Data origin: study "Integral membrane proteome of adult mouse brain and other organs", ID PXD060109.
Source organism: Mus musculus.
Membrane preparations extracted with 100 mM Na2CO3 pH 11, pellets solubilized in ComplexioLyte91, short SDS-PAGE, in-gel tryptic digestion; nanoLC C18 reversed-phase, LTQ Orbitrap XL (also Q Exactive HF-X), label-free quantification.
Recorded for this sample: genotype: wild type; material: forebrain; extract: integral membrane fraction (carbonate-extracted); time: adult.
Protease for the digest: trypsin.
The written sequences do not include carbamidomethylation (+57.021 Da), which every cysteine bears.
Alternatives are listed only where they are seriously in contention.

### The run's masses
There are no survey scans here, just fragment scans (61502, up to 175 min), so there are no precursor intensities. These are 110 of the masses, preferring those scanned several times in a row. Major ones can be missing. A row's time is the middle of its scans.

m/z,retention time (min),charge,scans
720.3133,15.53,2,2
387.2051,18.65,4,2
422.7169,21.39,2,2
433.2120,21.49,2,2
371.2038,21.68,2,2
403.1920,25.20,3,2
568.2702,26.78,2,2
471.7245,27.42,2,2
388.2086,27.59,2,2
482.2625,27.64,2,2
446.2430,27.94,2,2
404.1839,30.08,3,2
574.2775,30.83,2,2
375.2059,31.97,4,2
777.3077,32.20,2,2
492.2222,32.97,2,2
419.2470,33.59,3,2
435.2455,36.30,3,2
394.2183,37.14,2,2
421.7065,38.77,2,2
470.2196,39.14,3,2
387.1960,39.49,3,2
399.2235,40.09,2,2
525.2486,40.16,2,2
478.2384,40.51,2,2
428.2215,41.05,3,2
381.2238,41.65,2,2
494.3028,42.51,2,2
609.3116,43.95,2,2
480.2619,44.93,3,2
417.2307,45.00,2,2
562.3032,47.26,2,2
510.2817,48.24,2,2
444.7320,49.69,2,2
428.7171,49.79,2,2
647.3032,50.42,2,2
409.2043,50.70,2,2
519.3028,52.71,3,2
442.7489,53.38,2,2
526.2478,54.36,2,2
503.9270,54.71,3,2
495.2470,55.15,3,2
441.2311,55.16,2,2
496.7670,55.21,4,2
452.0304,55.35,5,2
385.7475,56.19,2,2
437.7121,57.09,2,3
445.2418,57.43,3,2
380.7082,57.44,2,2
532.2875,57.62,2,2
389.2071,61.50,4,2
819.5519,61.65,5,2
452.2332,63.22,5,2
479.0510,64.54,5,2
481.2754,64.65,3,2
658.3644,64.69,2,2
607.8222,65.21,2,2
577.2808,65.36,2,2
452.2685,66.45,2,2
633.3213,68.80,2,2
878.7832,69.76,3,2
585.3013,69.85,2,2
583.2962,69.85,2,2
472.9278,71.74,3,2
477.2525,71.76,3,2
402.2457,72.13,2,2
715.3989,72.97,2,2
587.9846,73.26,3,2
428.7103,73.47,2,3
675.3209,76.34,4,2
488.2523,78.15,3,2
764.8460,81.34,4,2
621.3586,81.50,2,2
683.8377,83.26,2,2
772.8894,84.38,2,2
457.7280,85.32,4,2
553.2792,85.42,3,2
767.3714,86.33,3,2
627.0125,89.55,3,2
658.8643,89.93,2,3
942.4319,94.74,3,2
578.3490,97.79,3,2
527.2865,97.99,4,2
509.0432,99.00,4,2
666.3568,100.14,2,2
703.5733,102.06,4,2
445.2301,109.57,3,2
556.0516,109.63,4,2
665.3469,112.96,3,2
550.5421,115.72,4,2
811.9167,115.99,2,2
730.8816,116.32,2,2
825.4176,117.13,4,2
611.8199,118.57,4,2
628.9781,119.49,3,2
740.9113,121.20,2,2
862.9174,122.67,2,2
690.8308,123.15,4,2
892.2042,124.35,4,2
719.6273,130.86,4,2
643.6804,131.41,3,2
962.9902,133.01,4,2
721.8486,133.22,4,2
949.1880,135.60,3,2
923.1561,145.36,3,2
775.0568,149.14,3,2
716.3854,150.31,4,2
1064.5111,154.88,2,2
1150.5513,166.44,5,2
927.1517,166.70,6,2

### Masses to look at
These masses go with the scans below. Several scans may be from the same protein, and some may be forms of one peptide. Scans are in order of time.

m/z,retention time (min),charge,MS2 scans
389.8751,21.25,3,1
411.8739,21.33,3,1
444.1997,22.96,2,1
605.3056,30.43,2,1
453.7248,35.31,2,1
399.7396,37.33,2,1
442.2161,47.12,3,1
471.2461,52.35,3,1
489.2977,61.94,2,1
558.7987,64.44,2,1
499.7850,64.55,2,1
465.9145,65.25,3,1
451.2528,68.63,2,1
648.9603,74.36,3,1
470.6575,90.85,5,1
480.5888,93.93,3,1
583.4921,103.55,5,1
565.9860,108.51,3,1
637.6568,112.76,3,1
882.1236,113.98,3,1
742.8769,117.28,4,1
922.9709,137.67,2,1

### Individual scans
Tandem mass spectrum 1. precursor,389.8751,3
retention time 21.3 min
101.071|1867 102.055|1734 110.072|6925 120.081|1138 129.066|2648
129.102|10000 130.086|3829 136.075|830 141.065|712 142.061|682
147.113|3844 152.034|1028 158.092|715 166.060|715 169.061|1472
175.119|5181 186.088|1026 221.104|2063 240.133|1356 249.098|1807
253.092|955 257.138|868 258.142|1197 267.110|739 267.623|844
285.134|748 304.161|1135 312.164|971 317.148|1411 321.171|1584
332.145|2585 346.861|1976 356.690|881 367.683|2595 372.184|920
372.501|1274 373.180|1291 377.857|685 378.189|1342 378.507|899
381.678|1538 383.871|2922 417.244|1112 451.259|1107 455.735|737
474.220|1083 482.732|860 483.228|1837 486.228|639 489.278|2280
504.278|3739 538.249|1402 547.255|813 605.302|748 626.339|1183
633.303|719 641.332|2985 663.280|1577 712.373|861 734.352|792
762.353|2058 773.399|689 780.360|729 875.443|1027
Ranking: {"EHEREVLQK": 0.60, "EHEREVIQK": 0.30}
Marked peaks, taking the likeliest candidate: 101.071 Imm-Q | 102.055 a1 | 110.072 Imm-H | 129.102 y1-H2O | 130.086 y1-NH3 | 147.113 y1 | 249.098 b2-H2O | 258.142 y2-NH3 | 267.110 b2 | 267.623 b4-H2O++ | 332.145 b5-H2O++ | 346.861 y8+++ | 381.678 b6-H2O++ | 383.871 precursor-H2O+++ | 451.259 y7++ | 663.280 b5-H2O | 762.353 b6-H2O | 780.360 b6 | 875.443 b7-H2O

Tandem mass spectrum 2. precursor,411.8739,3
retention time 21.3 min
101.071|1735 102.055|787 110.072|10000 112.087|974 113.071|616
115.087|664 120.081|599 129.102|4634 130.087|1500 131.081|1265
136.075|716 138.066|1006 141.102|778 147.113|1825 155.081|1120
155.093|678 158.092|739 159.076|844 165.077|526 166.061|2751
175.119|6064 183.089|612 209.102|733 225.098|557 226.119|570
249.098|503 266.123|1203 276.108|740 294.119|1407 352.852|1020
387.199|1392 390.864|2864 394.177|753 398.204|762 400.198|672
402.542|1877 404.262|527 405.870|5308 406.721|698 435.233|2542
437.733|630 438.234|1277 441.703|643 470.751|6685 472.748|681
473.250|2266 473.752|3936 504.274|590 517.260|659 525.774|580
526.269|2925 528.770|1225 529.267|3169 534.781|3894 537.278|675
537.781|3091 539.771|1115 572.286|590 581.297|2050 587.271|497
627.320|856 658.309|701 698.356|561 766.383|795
Ranking: {"[Formyl]-HQAGPATRPDR": 0.90}
Marked peaks: 101.071 Imm-Q | 110.072 Imm-H | 112.087 Imm-R-NH3 | 138.066 a1 | 155.081 internal GP | 158.092 y1-NH3 | 166.061 b1 | 175.119 y1 | 226.119 internal AGP | 266.123 a2 | 276.108 b2-H2O | 294.119 b2 | 387.199 y3 | 405.870 precursor-H2O+++ | 406.721 y7++ | 435.233 y8++ | 470.751 y9++ | 525.774 y10-H2O++ | 526.269 y4-NH3 | 534.781 y10++ | 627.320 y5-NH3 | 698.356 y6-NH3

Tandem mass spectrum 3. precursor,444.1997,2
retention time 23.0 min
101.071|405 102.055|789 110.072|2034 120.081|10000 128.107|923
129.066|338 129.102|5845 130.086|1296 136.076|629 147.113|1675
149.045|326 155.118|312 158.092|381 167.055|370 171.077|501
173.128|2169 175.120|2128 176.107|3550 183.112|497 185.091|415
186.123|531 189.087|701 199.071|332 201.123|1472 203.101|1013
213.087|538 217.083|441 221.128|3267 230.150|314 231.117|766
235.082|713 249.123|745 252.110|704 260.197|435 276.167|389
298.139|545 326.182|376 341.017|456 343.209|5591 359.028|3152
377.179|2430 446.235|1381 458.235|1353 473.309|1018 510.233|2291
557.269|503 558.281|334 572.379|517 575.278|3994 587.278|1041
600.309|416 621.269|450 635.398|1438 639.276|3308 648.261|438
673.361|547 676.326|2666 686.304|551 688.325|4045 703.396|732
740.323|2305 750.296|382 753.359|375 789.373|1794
Ranking: {"FTESM[Oxidation]TR": 0.99}
Marked peaks: 102.055 Imm-E | 120.081 Imm-F | 158.092 y1-NH3 | 175.120 y1 | 221.128 a2 | 249.123 b2 | 276.167 y2 | 446.235 y4-CH4SO | 510.233 y4 | 575.278 y5-CH4SO | 621.269 y5-H2O | 639.276 y5 | 676.326 y6-CH4SO | 740.323 y6
Another precursor seems to contribute: VTTEDPAR/2 at m/z 444.72, with 201.123 b2 | 343.209 y3 | 458.235 y4 | 587.278 y5 | 688.325 y6 | 789.373 y7

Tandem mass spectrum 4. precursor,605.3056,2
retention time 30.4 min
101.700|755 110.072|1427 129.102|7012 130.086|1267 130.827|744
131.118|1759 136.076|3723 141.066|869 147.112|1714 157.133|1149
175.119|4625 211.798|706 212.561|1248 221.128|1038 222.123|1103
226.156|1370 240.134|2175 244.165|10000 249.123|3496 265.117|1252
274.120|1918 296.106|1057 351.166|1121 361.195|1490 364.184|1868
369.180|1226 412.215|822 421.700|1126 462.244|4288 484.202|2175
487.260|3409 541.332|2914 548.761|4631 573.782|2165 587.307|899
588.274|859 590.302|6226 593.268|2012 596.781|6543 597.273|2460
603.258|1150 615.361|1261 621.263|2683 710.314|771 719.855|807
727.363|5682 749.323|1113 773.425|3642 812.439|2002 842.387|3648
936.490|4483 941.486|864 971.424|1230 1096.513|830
Ranking: {"ICYGTKPGASR": 0.99}
Marked peaks: 136.076 Imm-Y | 175.119 y1 | 274.120 b2 | 487.260 y5 | 548.761 y10++ | 615.361 y6 | 773.425 y8 | 936.490 y9 | 1096.513 y10

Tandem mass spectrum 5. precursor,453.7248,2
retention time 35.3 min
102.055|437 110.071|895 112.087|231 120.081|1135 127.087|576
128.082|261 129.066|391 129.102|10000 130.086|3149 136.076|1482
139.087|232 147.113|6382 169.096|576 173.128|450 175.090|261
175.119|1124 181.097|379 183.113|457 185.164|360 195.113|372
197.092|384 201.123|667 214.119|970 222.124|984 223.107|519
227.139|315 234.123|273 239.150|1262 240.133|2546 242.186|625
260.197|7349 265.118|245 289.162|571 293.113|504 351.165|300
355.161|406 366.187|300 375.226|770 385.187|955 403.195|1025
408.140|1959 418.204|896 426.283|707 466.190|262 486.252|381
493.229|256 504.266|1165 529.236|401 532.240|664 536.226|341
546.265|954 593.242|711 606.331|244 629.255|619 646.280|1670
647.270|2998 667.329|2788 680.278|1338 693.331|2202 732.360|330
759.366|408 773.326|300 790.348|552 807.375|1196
Ranking: {"VNFQENR": 0.90}
Marked peaks: 102.055 Imm-E | 112.087 Imm-R-NH3 | 120.081 Imm-F | 175.119 y1 | 197.092 b2-NH3 | 214.119 b2 | 289.162 y2 | 418.204 y3 | 529.236 y4-NH3 | 546.265 y4 | 693.331 y5 | 790.348 y6-NH3 | 807.375 y6

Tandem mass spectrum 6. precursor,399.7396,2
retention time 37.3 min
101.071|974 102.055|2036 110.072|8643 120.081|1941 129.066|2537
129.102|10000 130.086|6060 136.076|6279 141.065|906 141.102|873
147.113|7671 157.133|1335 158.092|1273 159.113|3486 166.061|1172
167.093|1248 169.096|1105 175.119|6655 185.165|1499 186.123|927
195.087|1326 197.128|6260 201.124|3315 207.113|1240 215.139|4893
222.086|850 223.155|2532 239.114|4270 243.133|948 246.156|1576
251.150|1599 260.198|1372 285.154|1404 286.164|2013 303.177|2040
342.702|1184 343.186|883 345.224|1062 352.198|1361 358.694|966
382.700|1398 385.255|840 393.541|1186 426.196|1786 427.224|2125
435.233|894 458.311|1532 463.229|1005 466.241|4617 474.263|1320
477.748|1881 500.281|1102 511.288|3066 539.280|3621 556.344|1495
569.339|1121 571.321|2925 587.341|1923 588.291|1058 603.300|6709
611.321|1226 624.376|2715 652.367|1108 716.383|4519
Ranking: {"QLPAEIK": 0.25, "KPPTDLK": 0.15, "QAPELLK": 0.10, "QAPEILK": 0.10, "another sequence or form": 0.40}
Marked peaks, taking the likeliest candidate: 101.071 a1 | 102.055 Imm-E | 129.102 y1-H2O | 130.086 y1-NH3 | 147.113 y1 | 260.198 y2 | 511.288 a5 | 539.280 b5 | 624.376 a6 | 652.367 b6

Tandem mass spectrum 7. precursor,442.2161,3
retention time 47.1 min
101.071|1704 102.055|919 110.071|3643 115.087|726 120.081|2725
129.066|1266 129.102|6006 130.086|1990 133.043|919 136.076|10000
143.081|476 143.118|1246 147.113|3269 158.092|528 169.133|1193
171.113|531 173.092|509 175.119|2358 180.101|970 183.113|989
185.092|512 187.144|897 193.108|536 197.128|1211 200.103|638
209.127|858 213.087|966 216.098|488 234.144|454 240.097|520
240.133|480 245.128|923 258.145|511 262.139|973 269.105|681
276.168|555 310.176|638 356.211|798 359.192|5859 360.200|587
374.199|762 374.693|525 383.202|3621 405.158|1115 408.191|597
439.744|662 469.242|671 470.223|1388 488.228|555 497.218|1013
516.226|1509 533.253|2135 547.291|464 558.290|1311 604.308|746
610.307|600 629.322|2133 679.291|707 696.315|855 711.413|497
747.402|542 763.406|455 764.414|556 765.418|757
Ranking: {"KCPFYAAQPDK": 0.99}
Marked peaks: 101.071 Imm-Q | 115.087 internal AA-CO | 120.081 Imm-F | 129.102 y1-H2O | 130.086 y1-NH3 | 133.043 Imm-C(cam) | 136.076 Imm-Y | 143.081 internal AA | 147.113 y1 | 180.101 y3++ | 185.092 internal PD-CO | 200.103 internal AQ | 213.087 internal PD | 245.128 internal PF | 262.139 y2 | 359.192 y3 | 405.158 internal CPF | 408.191 internal PFY | 469.242 y4-H2O | 516.226 b4-NH3 | 533.253 b4 | 558.290 y5 | 629.322 y6 | 679.291 b5-NH3 | 696.315 b5

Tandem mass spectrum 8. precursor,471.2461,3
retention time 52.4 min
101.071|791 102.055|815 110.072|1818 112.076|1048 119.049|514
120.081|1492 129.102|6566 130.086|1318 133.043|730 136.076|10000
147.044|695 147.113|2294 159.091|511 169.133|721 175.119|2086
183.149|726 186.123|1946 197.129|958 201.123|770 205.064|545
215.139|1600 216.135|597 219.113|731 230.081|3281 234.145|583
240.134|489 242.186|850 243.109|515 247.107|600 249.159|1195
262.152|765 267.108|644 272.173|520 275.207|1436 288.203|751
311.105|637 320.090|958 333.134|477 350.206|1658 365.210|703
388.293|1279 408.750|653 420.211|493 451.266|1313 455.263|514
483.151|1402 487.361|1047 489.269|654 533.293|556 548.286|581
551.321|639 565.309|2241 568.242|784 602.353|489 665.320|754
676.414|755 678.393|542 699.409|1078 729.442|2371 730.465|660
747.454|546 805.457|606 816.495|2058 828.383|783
Ranking: {"YM[Oxidation]GDLSGGQVLKK": 0.99}
Marked peaks: 101.071 Imm-Q | 129.102 y1-H2O | 130.086 y1-NH3 | 136.076 Imm-Y | 147.113 y1 | 243.109 internal GGQ | 247.107 b2-CH4SO | 275.207 y2 | 311.105 b2 | 320.090 internal M[Oxidation]GD | 388.293 y3 | 408.750 y8++ | 483.151 b4 | 487.361 y4 | 551.321 y11++ | 816.495 y8

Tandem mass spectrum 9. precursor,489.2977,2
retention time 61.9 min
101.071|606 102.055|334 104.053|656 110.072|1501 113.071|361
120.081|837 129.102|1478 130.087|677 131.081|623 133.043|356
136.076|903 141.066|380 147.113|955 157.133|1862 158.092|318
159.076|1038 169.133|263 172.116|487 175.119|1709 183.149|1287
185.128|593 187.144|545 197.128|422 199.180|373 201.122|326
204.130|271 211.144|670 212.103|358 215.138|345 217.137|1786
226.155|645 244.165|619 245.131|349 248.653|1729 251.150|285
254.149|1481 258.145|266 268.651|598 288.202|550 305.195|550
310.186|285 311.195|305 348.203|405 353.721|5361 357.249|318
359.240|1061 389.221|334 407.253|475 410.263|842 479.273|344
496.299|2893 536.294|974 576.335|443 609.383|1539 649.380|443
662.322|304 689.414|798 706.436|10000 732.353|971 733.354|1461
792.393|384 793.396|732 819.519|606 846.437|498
Ranking: {"GTLPLHALR": 0.99}
Marked peaks: 110.072 Imm-H | 131.081 a2 | 141.066 b2-H2O | 157.133 internal AL-CO | 158.092 y1-NH3 | 159.076 b2 | 175.119 y1 | 183.149 internal LP-CO | 185.128 internal AL | 187.144 internal TL-CO | 197.128 internal TL-H2O | 211.144 internal LP | 215.138 internal TL | 244.165 a3 | 248.653 y4++ | 251.150 internal LH | 254.149 b3-H2O | 288.202 y2 | 305.195 y5++ | 348.203 internal PLH | 353.721 y6++ | 359.240 y3 | 410.263 y7++ | 479.273 y4-NH3 | 496.299 y4 | 609.383 y5 | 689.414 y6-NH3 | 706.436 y6 | 819.519 y7
Another precursor seems to contribute: RLHEIQISTGAIK/3 at m/z 489.29, with 147.113 y1 | 407.253 b3 | 536.294 b4 | 576.335 y6 | 649.380 b5

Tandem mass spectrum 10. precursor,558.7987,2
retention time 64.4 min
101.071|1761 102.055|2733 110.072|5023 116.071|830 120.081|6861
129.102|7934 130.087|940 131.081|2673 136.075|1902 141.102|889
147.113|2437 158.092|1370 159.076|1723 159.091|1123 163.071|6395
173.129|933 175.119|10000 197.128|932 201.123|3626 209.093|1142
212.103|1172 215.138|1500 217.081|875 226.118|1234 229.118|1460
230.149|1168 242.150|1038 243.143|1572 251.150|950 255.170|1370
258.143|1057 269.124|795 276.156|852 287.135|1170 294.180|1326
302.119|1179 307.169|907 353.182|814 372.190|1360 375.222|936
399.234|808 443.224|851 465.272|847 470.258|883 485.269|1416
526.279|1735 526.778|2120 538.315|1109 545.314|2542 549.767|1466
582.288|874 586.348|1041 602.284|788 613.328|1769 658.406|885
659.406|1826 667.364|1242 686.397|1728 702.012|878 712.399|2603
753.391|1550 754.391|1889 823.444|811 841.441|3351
Ranking: {"NKELQVELSG": 0.99}
Marked peaks: 101.071 Imm-Q | 102.055 Imm-E | 163.071 y2 | 226.118 b2-NH3 | 243.143 b2 | 258.143 y3-H2O | 276.156 y3 | 307.169 b5++ | 372.190 b3 | 485.269 b4 | 613.328 b5 | 712.399 b6 | 823.444 b7-H2O | 841.441 b7

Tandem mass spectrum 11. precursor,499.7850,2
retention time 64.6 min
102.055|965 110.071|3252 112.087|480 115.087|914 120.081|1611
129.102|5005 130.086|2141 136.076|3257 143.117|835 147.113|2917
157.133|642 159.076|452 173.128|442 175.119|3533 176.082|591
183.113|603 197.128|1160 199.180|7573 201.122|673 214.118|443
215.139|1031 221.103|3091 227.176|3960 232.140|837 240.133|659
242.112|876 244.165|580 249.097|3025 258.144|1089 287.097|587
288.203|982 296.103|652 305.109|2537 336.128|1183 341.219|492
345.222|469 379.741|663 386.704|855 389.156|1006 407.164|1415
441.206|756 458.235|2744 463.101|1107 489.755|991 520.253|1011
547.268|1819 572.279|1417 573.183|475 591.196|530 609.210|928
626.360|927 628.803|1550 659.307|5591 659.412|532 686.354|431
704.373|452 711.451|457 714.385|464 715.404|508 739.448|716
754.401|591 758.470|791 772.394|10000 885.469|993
Ranking: {"LLLSNPEGR": 0.99}
Marked peaks: 102.055 Imm-E | 112.087 Imm-R-NH3 | 175.119 y1 | 199.180 a2 | 227.176 b2 | 232.140 y2 | 386.704 y7++ | 441.206 y4-NH3 | 458.235 y4 | 572.279 y5 | 659.307 y6 | 772.394 y7

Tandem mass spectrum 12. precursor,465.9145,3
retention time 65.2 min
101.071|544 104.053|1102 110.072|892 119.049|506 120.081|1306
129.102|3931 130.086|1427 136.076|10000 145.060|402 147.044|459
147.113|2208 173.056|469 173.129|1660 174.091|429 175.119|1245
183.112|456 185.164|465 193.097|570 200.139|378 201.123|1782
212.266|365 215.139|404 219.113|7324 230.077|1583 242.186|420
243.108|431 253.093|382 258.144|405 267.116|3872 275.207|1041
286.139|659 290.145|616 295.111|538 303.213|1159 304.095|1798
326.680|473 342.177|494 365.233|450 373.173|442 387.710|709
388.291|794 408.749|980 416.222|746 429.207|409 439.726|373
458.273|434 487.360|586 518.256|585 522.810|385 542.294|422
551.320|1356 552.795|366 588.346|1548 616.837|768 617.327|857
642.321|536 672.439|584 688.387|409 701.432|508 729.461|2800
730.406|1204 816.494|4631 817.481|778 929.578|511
Relative to scan 8, this peptide measures about 15.99 Da lighter. The peaks in common include that scan's y1, y2, y3, y4, y8, y8++ and y11++. Moved by the same mass: scan 8's b2 to 295.111.
Ranking: {"YMGDLSGGQVLKK": 0.99}
Marked peaks: 101.071 Imm-Q | 104.053 Imm-M | 129.102 y1-H2O | 130.086 y1-NH3 | 136.076 Imm-Y | 145.060 internal SG | 147.113 y1 | 173.056 internal GD | 173.129 internal LS-CO | 183.112 internal LS-H2O | 201.123 internal LS | 242.186 internal LK | 243.108 internal GGQ | 258.144 internal LSG | 267.116 a2 | 275.207 y2 | 286.139 internal GDL | 295.111 b2 | 304.095 internal MGD | 342.177 internal GGQV | 365.233 y7++ | 373.173 internal GDLS | 388.291 y3 | 408.749 y8++ | 487.360 y4 | 522.810 y10++ | 551.320 y11++ | 616.837 y12++ | 672.439 y6 | 729.461 y7 | 816.494 y8 | 929.578 y9

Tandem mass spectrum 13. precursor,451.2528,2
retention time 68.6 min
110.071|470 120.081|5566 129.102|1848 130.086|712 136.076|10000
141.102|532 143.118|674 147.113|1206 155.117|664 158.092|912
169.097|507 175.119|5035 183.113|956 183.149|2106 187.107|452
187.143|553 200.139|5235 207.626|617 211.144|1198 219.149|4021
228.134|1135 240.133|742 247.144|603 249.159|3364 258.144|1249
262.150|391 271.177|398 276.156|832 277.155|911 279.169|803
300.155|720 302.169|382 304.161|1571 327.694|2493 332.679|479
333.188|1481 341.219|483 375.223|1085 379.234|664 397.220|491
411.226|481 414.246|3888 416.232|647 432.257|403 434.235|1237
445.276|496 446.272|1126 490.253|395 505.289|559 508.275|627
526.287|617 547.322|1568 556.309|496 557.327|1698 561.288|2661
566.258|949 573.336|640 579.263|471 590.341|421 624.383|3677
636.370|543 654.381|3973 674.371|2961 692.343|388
Ranking: {"NLIADVEK": 0.99}
Marked peaks: 129.102 y1-H2O | 130.086 y1-NH3 | 147.113 y1 | 200.139 a2 | 228.134 b2 | 258.144 y2-H2O | 276.156 y2 | 341.219 b3 | 375.223 y3 | 490.253 y4 | 561.288 y5 | 674.371 y6

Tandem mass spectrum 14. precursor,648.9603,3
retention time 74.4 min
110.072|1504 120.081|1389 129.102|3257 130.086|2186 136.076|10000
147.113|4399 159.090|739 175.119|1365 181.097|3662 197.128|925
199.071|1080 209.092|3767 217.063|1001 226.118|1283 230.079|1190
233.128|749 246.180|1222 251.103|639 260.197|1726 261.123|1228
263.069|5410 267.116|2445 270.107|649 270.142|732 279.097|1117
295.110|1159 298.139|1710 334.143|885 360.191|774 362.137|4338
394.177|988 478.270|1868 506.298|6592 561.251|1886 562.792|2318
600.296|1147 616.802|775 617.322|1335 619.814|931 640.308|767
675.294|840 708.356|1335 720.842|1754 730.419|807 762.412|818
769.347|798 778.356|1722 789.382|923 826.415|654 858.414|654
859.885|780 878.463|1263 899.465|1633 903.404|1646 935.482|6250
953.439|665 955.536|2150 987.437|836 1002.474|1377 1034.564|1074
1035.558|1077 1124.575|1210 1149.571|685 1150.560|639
Ranking: {"EPYDSDNPQHEEMLLK": 0.99}
Marked peaks: 110.072 Imm-H | 129.102 y1-H2O | 130.086 y1-NH3 | 136.076 Imm-Y | 147.113 y1 | 209.092 b2-H2O | 260.197 y2 | 562.792 y9++ | 619.814 y10++ | 720.842 y12++ | 762.412 y6 | 769.347 y13-H2O++ | 778.356 y13++ | 859.885 y14++ | 899.465 y7 | 1124.575 y9
Another precursor seems to contribute: M[Oxidation]DVGGLSDPYVK/2 at m/z 648.81, with 246.180 y2 | 263.069 b2 | 362.137 b3 | 506.298 y4 | 708.356 y6 | 878.463 y8 | 935.482 y9 | 1149.571 y11

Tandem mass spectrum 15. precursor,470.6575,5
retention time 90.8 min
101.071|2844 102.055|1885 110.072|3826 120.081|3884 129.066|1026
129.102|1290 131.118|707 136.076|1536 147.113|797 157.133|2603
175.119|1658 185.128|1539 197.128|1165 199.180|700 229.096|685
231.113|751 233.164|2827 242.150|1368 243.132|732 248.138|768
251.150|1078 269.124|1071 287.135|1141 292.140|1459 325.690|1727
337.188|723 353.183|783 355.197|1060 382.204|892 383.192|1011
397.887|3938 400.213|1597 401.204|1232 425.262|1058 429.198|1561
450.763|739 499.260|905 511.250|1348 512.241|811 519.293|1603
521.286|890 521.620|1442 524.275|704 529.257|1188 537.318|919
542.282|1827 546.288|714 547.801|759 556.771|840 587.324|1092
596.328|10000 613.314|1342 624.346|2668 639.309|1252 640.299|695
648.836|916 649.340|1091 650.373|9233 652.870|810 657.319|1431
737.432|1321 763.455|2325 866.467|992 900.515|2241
Ranking: {"QGTLEQLQFIPGHHLPQHLR": 0.99}
Marked peaks: 101.071 a1 | 102.055 Imm-E | 110.072 Imm-H | 120.081 Imm-F | 175.119 y1 | 242.150 internal QL | 243.132 internal LE | 251.150 internal HL | 269.124 b3-H2O | 287.135 b3 | 292.140 internal PGH | 325.690 y5++ | 382.204 b4-H2O | 383.192 b4-NH3 | 397.887 y10+++ | 401.204 internal GTLE | 425.262 y3 | 429.198 internal PGHH | 450.763 y7++ | 511.250 b5-H2O | 519.293 y8++ | 529.257 b5 | 542.282 internal PGHHL | 547.801 y9++ | 596.328 y10++ | 639.309 b6-H2O | 640.299 b6-NH3 | 650.373 y5 | 652.870 y11++ | 657.319 b6 | 763.455 y6 | 900.515 y7

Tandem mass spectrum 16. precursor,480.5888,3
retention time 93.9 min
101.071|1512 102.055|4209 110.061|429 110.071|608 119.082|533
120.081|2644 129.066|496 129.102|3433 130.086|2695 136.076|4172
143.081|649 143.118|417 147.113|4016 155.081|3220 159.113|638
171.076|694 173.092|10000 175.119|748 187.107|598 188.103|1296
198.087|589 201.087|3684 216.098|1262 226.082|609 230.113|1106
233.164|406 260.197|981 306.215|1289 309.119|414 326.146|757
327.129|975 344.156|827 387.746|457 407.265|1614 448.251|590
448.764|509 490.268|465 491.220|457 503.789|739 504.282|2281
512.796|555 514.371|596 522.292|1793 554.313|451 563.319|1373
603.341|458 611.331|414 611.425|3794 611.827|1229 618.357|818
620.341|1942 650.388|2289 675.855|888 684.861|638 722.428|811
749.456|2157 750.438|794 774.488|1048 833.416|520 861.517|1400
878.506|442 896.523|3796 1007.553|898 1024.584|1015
Ranking: {"AENTQFVKDFLK": 0.99}
Marked peaks: 101.071 Imm-Q | 102.055 Imm-E | 120.081 Imm-F | 129.102 y1-H2O | 130.086 y1-NH3 | 147.113 y1 | 173.092 a2 | 188.103 internal NT-CO | 198.087 internal NT-H2O | 201.087 b2 | 216.098 internal NT | 230.113 internal TQ | 260.197 y2 | 326.146 internal NTQ-H2O | 344.156 internal NTQ | 407.265 y3 | 448.764 y7++ | 490.268 internal FVKD | 503.789 y8-H2O++ | 504.282 y4-H2O | 512.796 y8++ | 522.292 y4 | 554.313 y9-H2O++ | 563.319 y9++ | 611.331 y10-H2O++ | 611.827 y10-NH3++ | 620.341 y10++ | 650.388 y5 | 675.855 y11-H2O++ | 684.861 y11++ | 749.456 y6 | 878.506 y7-H2O | 896.523 y7 | 1007.553 y8-NH3 | 1024.584 y8

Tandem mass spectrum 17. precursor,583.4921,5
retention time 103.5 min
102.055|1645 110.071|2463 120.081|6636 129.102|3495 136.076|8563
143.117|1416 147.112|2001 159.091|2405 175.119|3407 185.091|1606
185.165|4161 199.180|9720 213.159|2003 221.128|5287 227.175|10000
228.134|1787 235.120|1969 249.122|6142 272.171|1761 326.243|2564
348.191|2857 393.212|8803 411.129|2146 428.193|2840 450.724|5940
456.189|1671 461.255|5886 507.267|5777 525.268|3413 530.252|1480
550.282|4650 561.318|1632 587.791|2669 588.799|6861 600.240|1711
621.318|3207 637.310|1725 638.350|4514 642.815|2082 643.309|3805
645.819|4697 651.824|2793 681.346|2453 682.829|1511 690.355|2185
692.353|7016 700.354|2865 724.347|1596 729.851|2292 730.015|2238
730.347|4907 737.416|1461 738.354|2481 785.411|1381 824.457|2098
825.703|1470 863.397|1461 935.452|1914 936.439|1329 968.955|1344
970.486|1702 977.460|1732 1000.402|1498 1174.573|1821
Ranking: {"LLVLDGDPHSDYINANYIDGYHRPR": 0.99}
Marked peaks: 110.071 Imm-H | 136.076 Imm-Y | 175.119 y1 | 185.165 internal LV-CO | 199.180 a2 | 213.159 internal LV | 227.175 b2 | 228.134 internal IN | 235.120 internal PH | 272.171 y2 | 326.243 b3 | 393.212 y6++ | 450.724 y7++ | 507.267 y8++ | 588.799 y9++ | 600.240 internal PHSDY | 637.310 y10-NH3++ | 645.819 y10++ | 729.851 y12-NH3++ | 730.015 y18+++ | 730.347 y18+++ iso1 | 738.354 y12++ | 785.411 y6 | 825.703 y21+++ | 863.397 y22+++ | 968.955 y16-NH3++ | 977.460 y16++

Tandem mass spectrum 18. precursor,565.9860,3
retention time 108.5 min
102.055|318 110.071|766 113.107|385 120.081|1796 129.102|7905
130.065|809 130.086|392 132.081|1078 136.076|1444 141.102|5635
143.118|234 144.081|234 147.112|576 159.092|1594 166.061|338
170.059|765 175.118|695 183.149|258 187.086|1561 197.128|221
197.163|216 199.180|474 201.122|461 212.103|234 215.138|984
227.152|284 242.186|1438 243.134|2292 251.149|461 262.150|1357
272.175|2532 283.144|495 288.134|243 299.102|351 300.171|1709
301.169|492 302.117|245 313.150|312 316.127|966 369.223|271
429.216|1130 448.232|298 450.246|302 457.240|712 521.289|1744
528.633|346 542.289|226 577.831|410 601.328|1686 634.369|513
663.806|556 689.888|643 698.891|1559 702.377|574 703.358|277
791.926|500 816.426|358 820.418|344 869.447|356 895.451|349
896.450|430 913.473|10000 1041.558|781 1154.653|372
Ranking: {"LWELLKPNTPLESR": 0.99}
Marked peaks: 102.055 Imm-E | 159.092 Imm-W | 175.118 y1 | 212.103 internal PN | 215.138 internal EL-CO | 242.186 internal LK | 243.134 internal EL | 262.150 y2 | 272.175 a2 | 288.134 internal WE-CO | 300.171 b2 | 301.169 y5++ | 313.150 internal PNT | 316.127 internal WE | 429.216 b3 | 448.232 y8-H2O++ | 457.240 y8++ | 521.289 y9++ | 542.289 b4 | 577.831 y10++ | 601.328 y5 | 634.369 y11++ | 689.888 y12-H2O++ | 698.891 y12++ | 702.377 y6 | 791.926 y13++ | 816.426 y7 | 895.451 y8-H2O | 896.450 y8-NH3 | 913.473 y8 | 1041.558 y9 | 1154.653 y10

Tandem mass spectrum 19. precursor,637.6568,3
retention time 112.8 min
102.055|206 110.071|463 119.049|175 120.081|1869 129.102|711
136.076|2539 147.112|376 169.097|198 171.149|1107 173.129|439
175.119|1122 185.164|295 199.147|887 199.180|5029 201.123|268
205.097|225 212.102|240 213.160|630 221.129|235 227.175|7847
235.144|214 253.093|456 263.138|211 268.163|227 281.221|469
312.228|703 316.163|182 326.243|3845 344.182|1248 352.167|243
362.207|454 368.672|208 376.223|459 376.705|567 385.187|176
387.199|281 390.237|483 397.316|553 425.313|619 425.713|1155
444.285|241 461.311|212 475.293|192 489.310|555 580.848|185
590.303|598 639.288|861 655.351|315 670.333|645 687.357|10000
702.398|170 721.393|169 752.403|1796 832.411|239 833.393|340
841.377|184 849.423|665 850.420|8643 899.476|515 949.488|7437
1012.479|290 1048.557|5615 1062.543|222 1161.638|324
Ranking: {"DHPAFAPLYFPTELHR": 0.99}
Marked peaks: 102.055 Imm-E | 110.071 Imm-H | 120.081 Imm-F | 136.076 Imm-Y | 175.119 y1 | 253.093 b2 | 368.672 b7++ | 376.705 y6++ | 639.288 b6 | 655.351 y5 | 752.403 y6 | 849.423 b8 | 899.476 y7 | 1012.479 b9 | 1062.543 y8
Another precursor seems to contribute: LLVVYPWTQR/2 at m/z 637.87, with 227.175 b2 | 326.243 b3 | 425.313 b4 | 590.303 y4 | 687.357 y5 | 850.420 y6 | 949.488 y7 | 1048.557 y8 | 1161.638 y9

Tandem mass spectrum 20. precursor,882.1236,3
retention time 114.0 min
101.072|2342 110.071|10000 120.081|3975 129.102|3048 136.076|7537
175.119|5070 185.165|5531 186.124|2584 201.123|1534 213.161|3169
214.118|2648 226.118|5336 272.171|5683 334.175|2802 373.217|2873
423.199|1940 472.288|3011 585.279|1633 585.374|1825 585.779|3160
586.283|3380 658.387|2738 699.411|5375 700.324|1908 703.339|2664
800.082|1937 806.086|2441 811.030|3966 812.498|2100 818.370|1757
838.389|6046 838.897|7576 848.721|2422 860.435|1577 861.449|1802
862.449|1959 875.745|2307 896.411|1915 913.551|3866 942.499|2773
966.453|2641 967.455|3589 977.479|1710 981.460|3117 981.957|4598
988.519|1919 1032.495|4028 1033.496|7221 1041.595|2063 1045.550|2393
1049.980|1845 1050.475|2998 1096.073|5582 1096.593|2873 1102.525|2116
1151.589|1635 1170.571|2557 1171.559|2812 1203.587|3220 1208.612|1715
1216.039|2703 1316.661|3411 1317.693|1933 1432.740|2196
Ranking: {"LDPQTNSSQIKDEFQTLNIVTPR": 0.99}
Marked peaks: 101.072 Imm-Q | 120.081 Imm-F | 175.119 y1 | 201.123 a2 | 272.171 y2 | 373.217 y3 | 472.288 y4 | 585.374 y5 | 699.411 y6 | 806.086 y21+++ | 812.498 y7 | 913.551 y8 | 988.519 y17++ | 1041.595 y9 | 1045.550 y18++ | 1096.073 y19++ | 1151.589 y20-NH3++ | 1208.612 y21++ | 1317.693 y11 | 1432.740 y12

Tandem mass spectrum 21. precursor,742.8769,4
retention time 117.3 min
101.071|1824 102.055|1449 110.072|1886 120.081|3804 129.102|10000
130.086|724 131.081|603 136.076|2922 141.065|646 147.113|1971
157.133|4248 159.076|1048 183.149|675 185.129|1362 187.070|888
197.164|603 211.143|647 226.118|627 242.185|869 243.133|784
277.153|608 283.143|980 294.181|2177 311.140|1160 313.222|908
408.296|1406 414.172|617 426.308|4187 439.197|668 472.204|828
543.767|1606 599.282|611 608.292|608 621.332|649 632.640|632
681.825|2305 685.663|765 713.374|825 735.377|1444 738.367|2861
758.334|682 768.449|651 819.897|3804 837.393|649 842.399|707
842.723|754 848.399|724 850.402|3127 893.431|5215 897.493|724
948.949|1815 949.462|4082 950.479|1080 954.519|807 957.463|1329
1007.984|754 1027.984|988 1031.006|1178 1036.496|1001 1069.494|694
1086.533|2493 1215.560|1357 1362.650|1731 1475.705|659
Ranking: {"ALKLPSTGEGTQFYLFEHVDNAQQFK": 0.99}
Marked peaks: 101.071 Imm-Q | 102.055 Imm-E | 110.072 Imm-H | 120.081 Imm-F | 129.102 y1-H2O | 130.086 y1-NH3 | 131.081 internal TG-CO | 136.076 Imm-Y | 141.065 internal TG-H2O | 147.113 y1 | 157.133 a2 | 159.076 internal TG | 183.149 internal LP-CO | 185.129 b2 | 187.070 internal GE | 211.143 internal LP | 242.185 internal LK | 277.153 y2-NH3 | 283.143 internal FY-CO | 294.181 y2 | 311.140 internal FY | 313.222 b3 | 408.296 b4-H2O | 426.308 b4 | 439.197 internal QFY | 472.204 internal PSTGE | 543.767 y9++ | 599.282 y10-H2O++ | 608.292 y10++ | 621.332 y5 | 681.825 y11++ | 735.377 y6 | 738.367 y12++ | 768.449 b8 | 819.897 y13++ | 848.399 y22+++ | 850.402 y7 | 893.431 y14++ | 897.493 b9 | 948.949 y15-NH3++ | 949.462 y8 | 954.519 b10 | 957.463 y15++ | 1007.984 y16++ | 1027.984 y17-NH3++ | 1036.496 y17++ | 1069.494 y9-NH3 | 1086.533 y9 | 1215.560 y10 | 1362.650 y11 | 1475.705 y12

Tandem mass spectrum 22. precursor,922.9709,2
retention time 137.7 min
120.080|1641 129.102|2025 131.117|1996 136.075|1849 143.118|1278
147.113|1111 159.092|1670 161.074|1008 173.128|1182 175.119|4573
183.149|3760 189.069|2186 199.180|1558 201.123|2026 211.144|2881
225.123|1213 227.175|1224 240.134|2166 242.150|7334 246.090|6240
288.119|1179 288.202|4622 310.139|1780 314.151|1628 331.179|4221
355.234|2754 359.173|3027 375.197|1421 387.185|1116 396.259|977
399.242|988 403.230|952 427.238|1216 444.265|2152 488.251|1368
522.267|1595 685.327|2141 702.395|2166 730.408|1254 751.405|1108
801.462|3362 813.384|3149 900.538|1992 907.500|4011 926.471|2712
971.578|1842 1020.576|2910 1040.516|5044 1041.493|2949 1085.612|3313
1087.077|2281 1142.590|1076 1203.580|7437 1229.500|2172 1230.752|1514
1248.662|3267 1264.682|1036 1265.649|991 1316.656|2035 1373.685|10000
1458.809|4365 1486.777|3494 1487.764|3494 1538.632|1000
Ranking: {"GMGLLGLYNLQYFAER": 0.99}
Marked peaks: 120.080 Imm-F | 136.075 Imm-Y | 161.074 a2 | 175.119 y1 | 189.069 b2 | 246.090 b3 | 331.179 a4 | 359.173 b4 | 375.197 y3 | 522.267 y4 | 685.327 y5 | 813.384 y6 | 926.471 y7 | 1040.516 y8 | 1142.590 b11-H2O | 1203.580 y9 | 1316.656 y10 | 1373.685 y11 | 1486.777 y12

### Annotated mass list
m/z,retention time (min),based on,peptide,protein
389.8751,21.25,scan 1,EHEREVLQK (I or L uncertain),Stmn2 (or a close relative)
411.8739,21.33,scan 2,[Formyl]-HQAGPATRPDR,Shisa7
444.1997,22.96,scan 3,FTESM[Oxidation]TR,Slc7a10
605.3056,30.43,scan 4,ICYGTKPGASR,Elmod1
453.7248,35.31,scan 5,VNFQENR,Kcnb2
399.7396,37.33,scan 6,QLPAEIK (only a guess),-
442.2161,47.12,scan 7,KCPFYAAQPDK,Hmox2
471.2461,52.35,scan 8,YM[Oxidation]GDLSGGQVLKK,Hmox2
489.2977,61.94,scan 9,GTLPLHALR,Shisa7
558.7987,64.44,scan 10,NKELQVELSG,Stmn2
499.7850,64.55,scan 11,LLLSNPEGR,Ptprt
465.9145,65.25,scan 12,YMGDLSGGQVLKK,Hmox2
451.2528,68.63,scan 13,NLIADVEK,Elmod1
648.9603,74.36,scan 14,EPYDSDNPQHEEMLLK,Elmod1
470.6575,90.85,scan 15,QGTLEQLQFIPGHHLPQHLR,Shisa7
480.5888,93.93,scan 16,AENTQFVKDFLK,Hmox2
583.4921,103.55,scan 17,LLVLDGDPHSDYINANYIDGYHRPR,Ptprt
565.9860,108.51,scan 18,LWELLKPNTPLESR,Elmod1
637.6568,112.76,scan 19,DHPAFAPLYFPTELHR,Hmox2
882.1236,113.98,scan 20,LDPQTNSSQIKDEFQTLNIVTPR,Ptprt
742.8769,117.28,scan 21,ALKLPSTGEGTQFYLFEHVDNAQQFK,Hmox2
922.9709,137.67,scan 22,GMGLLGLYNLQYFAER,Elmod1

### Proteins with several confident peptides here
- Scans 1 and 10: 2 peptides of Stathmin-2 (Stmn2, P55821). These scans cover residues 111-119 and 170-179 of its 179 residues. 1 of the peptides could also come from a close relative.
- Scans 2, 9 and 15: 3 peptides of Protein shisa-7 (Shisa7, Q8C3Q5). These scans cover residues 235-245, 365-373 and 530-549 of its 558 residues.
- Scans 4, 13, 14, 18 and 22: 5 peptides of ELMO domain-containing protein 1 (Elmod1, Q3V1U8). These scans cover residues 40-50, 114-121, 125-154 and 175-190 of its 326 residues.
- Scans 7, 8, 12, 16, 19 and 21: 5 peptides of Heme oxygenase 2 (Hmox2, O70252). These scans cover residues 47-58, 89-104, 156-168, 173-198 and 263-273 of its 315 residues.
- Scans 11, 17 and 20: 3 peptides of Receptor-type tyrosine-protein phosphatase T (Ptprt, Q99M80). These scans cover residues 466-474, 944-968 and 1179-1201 of its 1454 residues.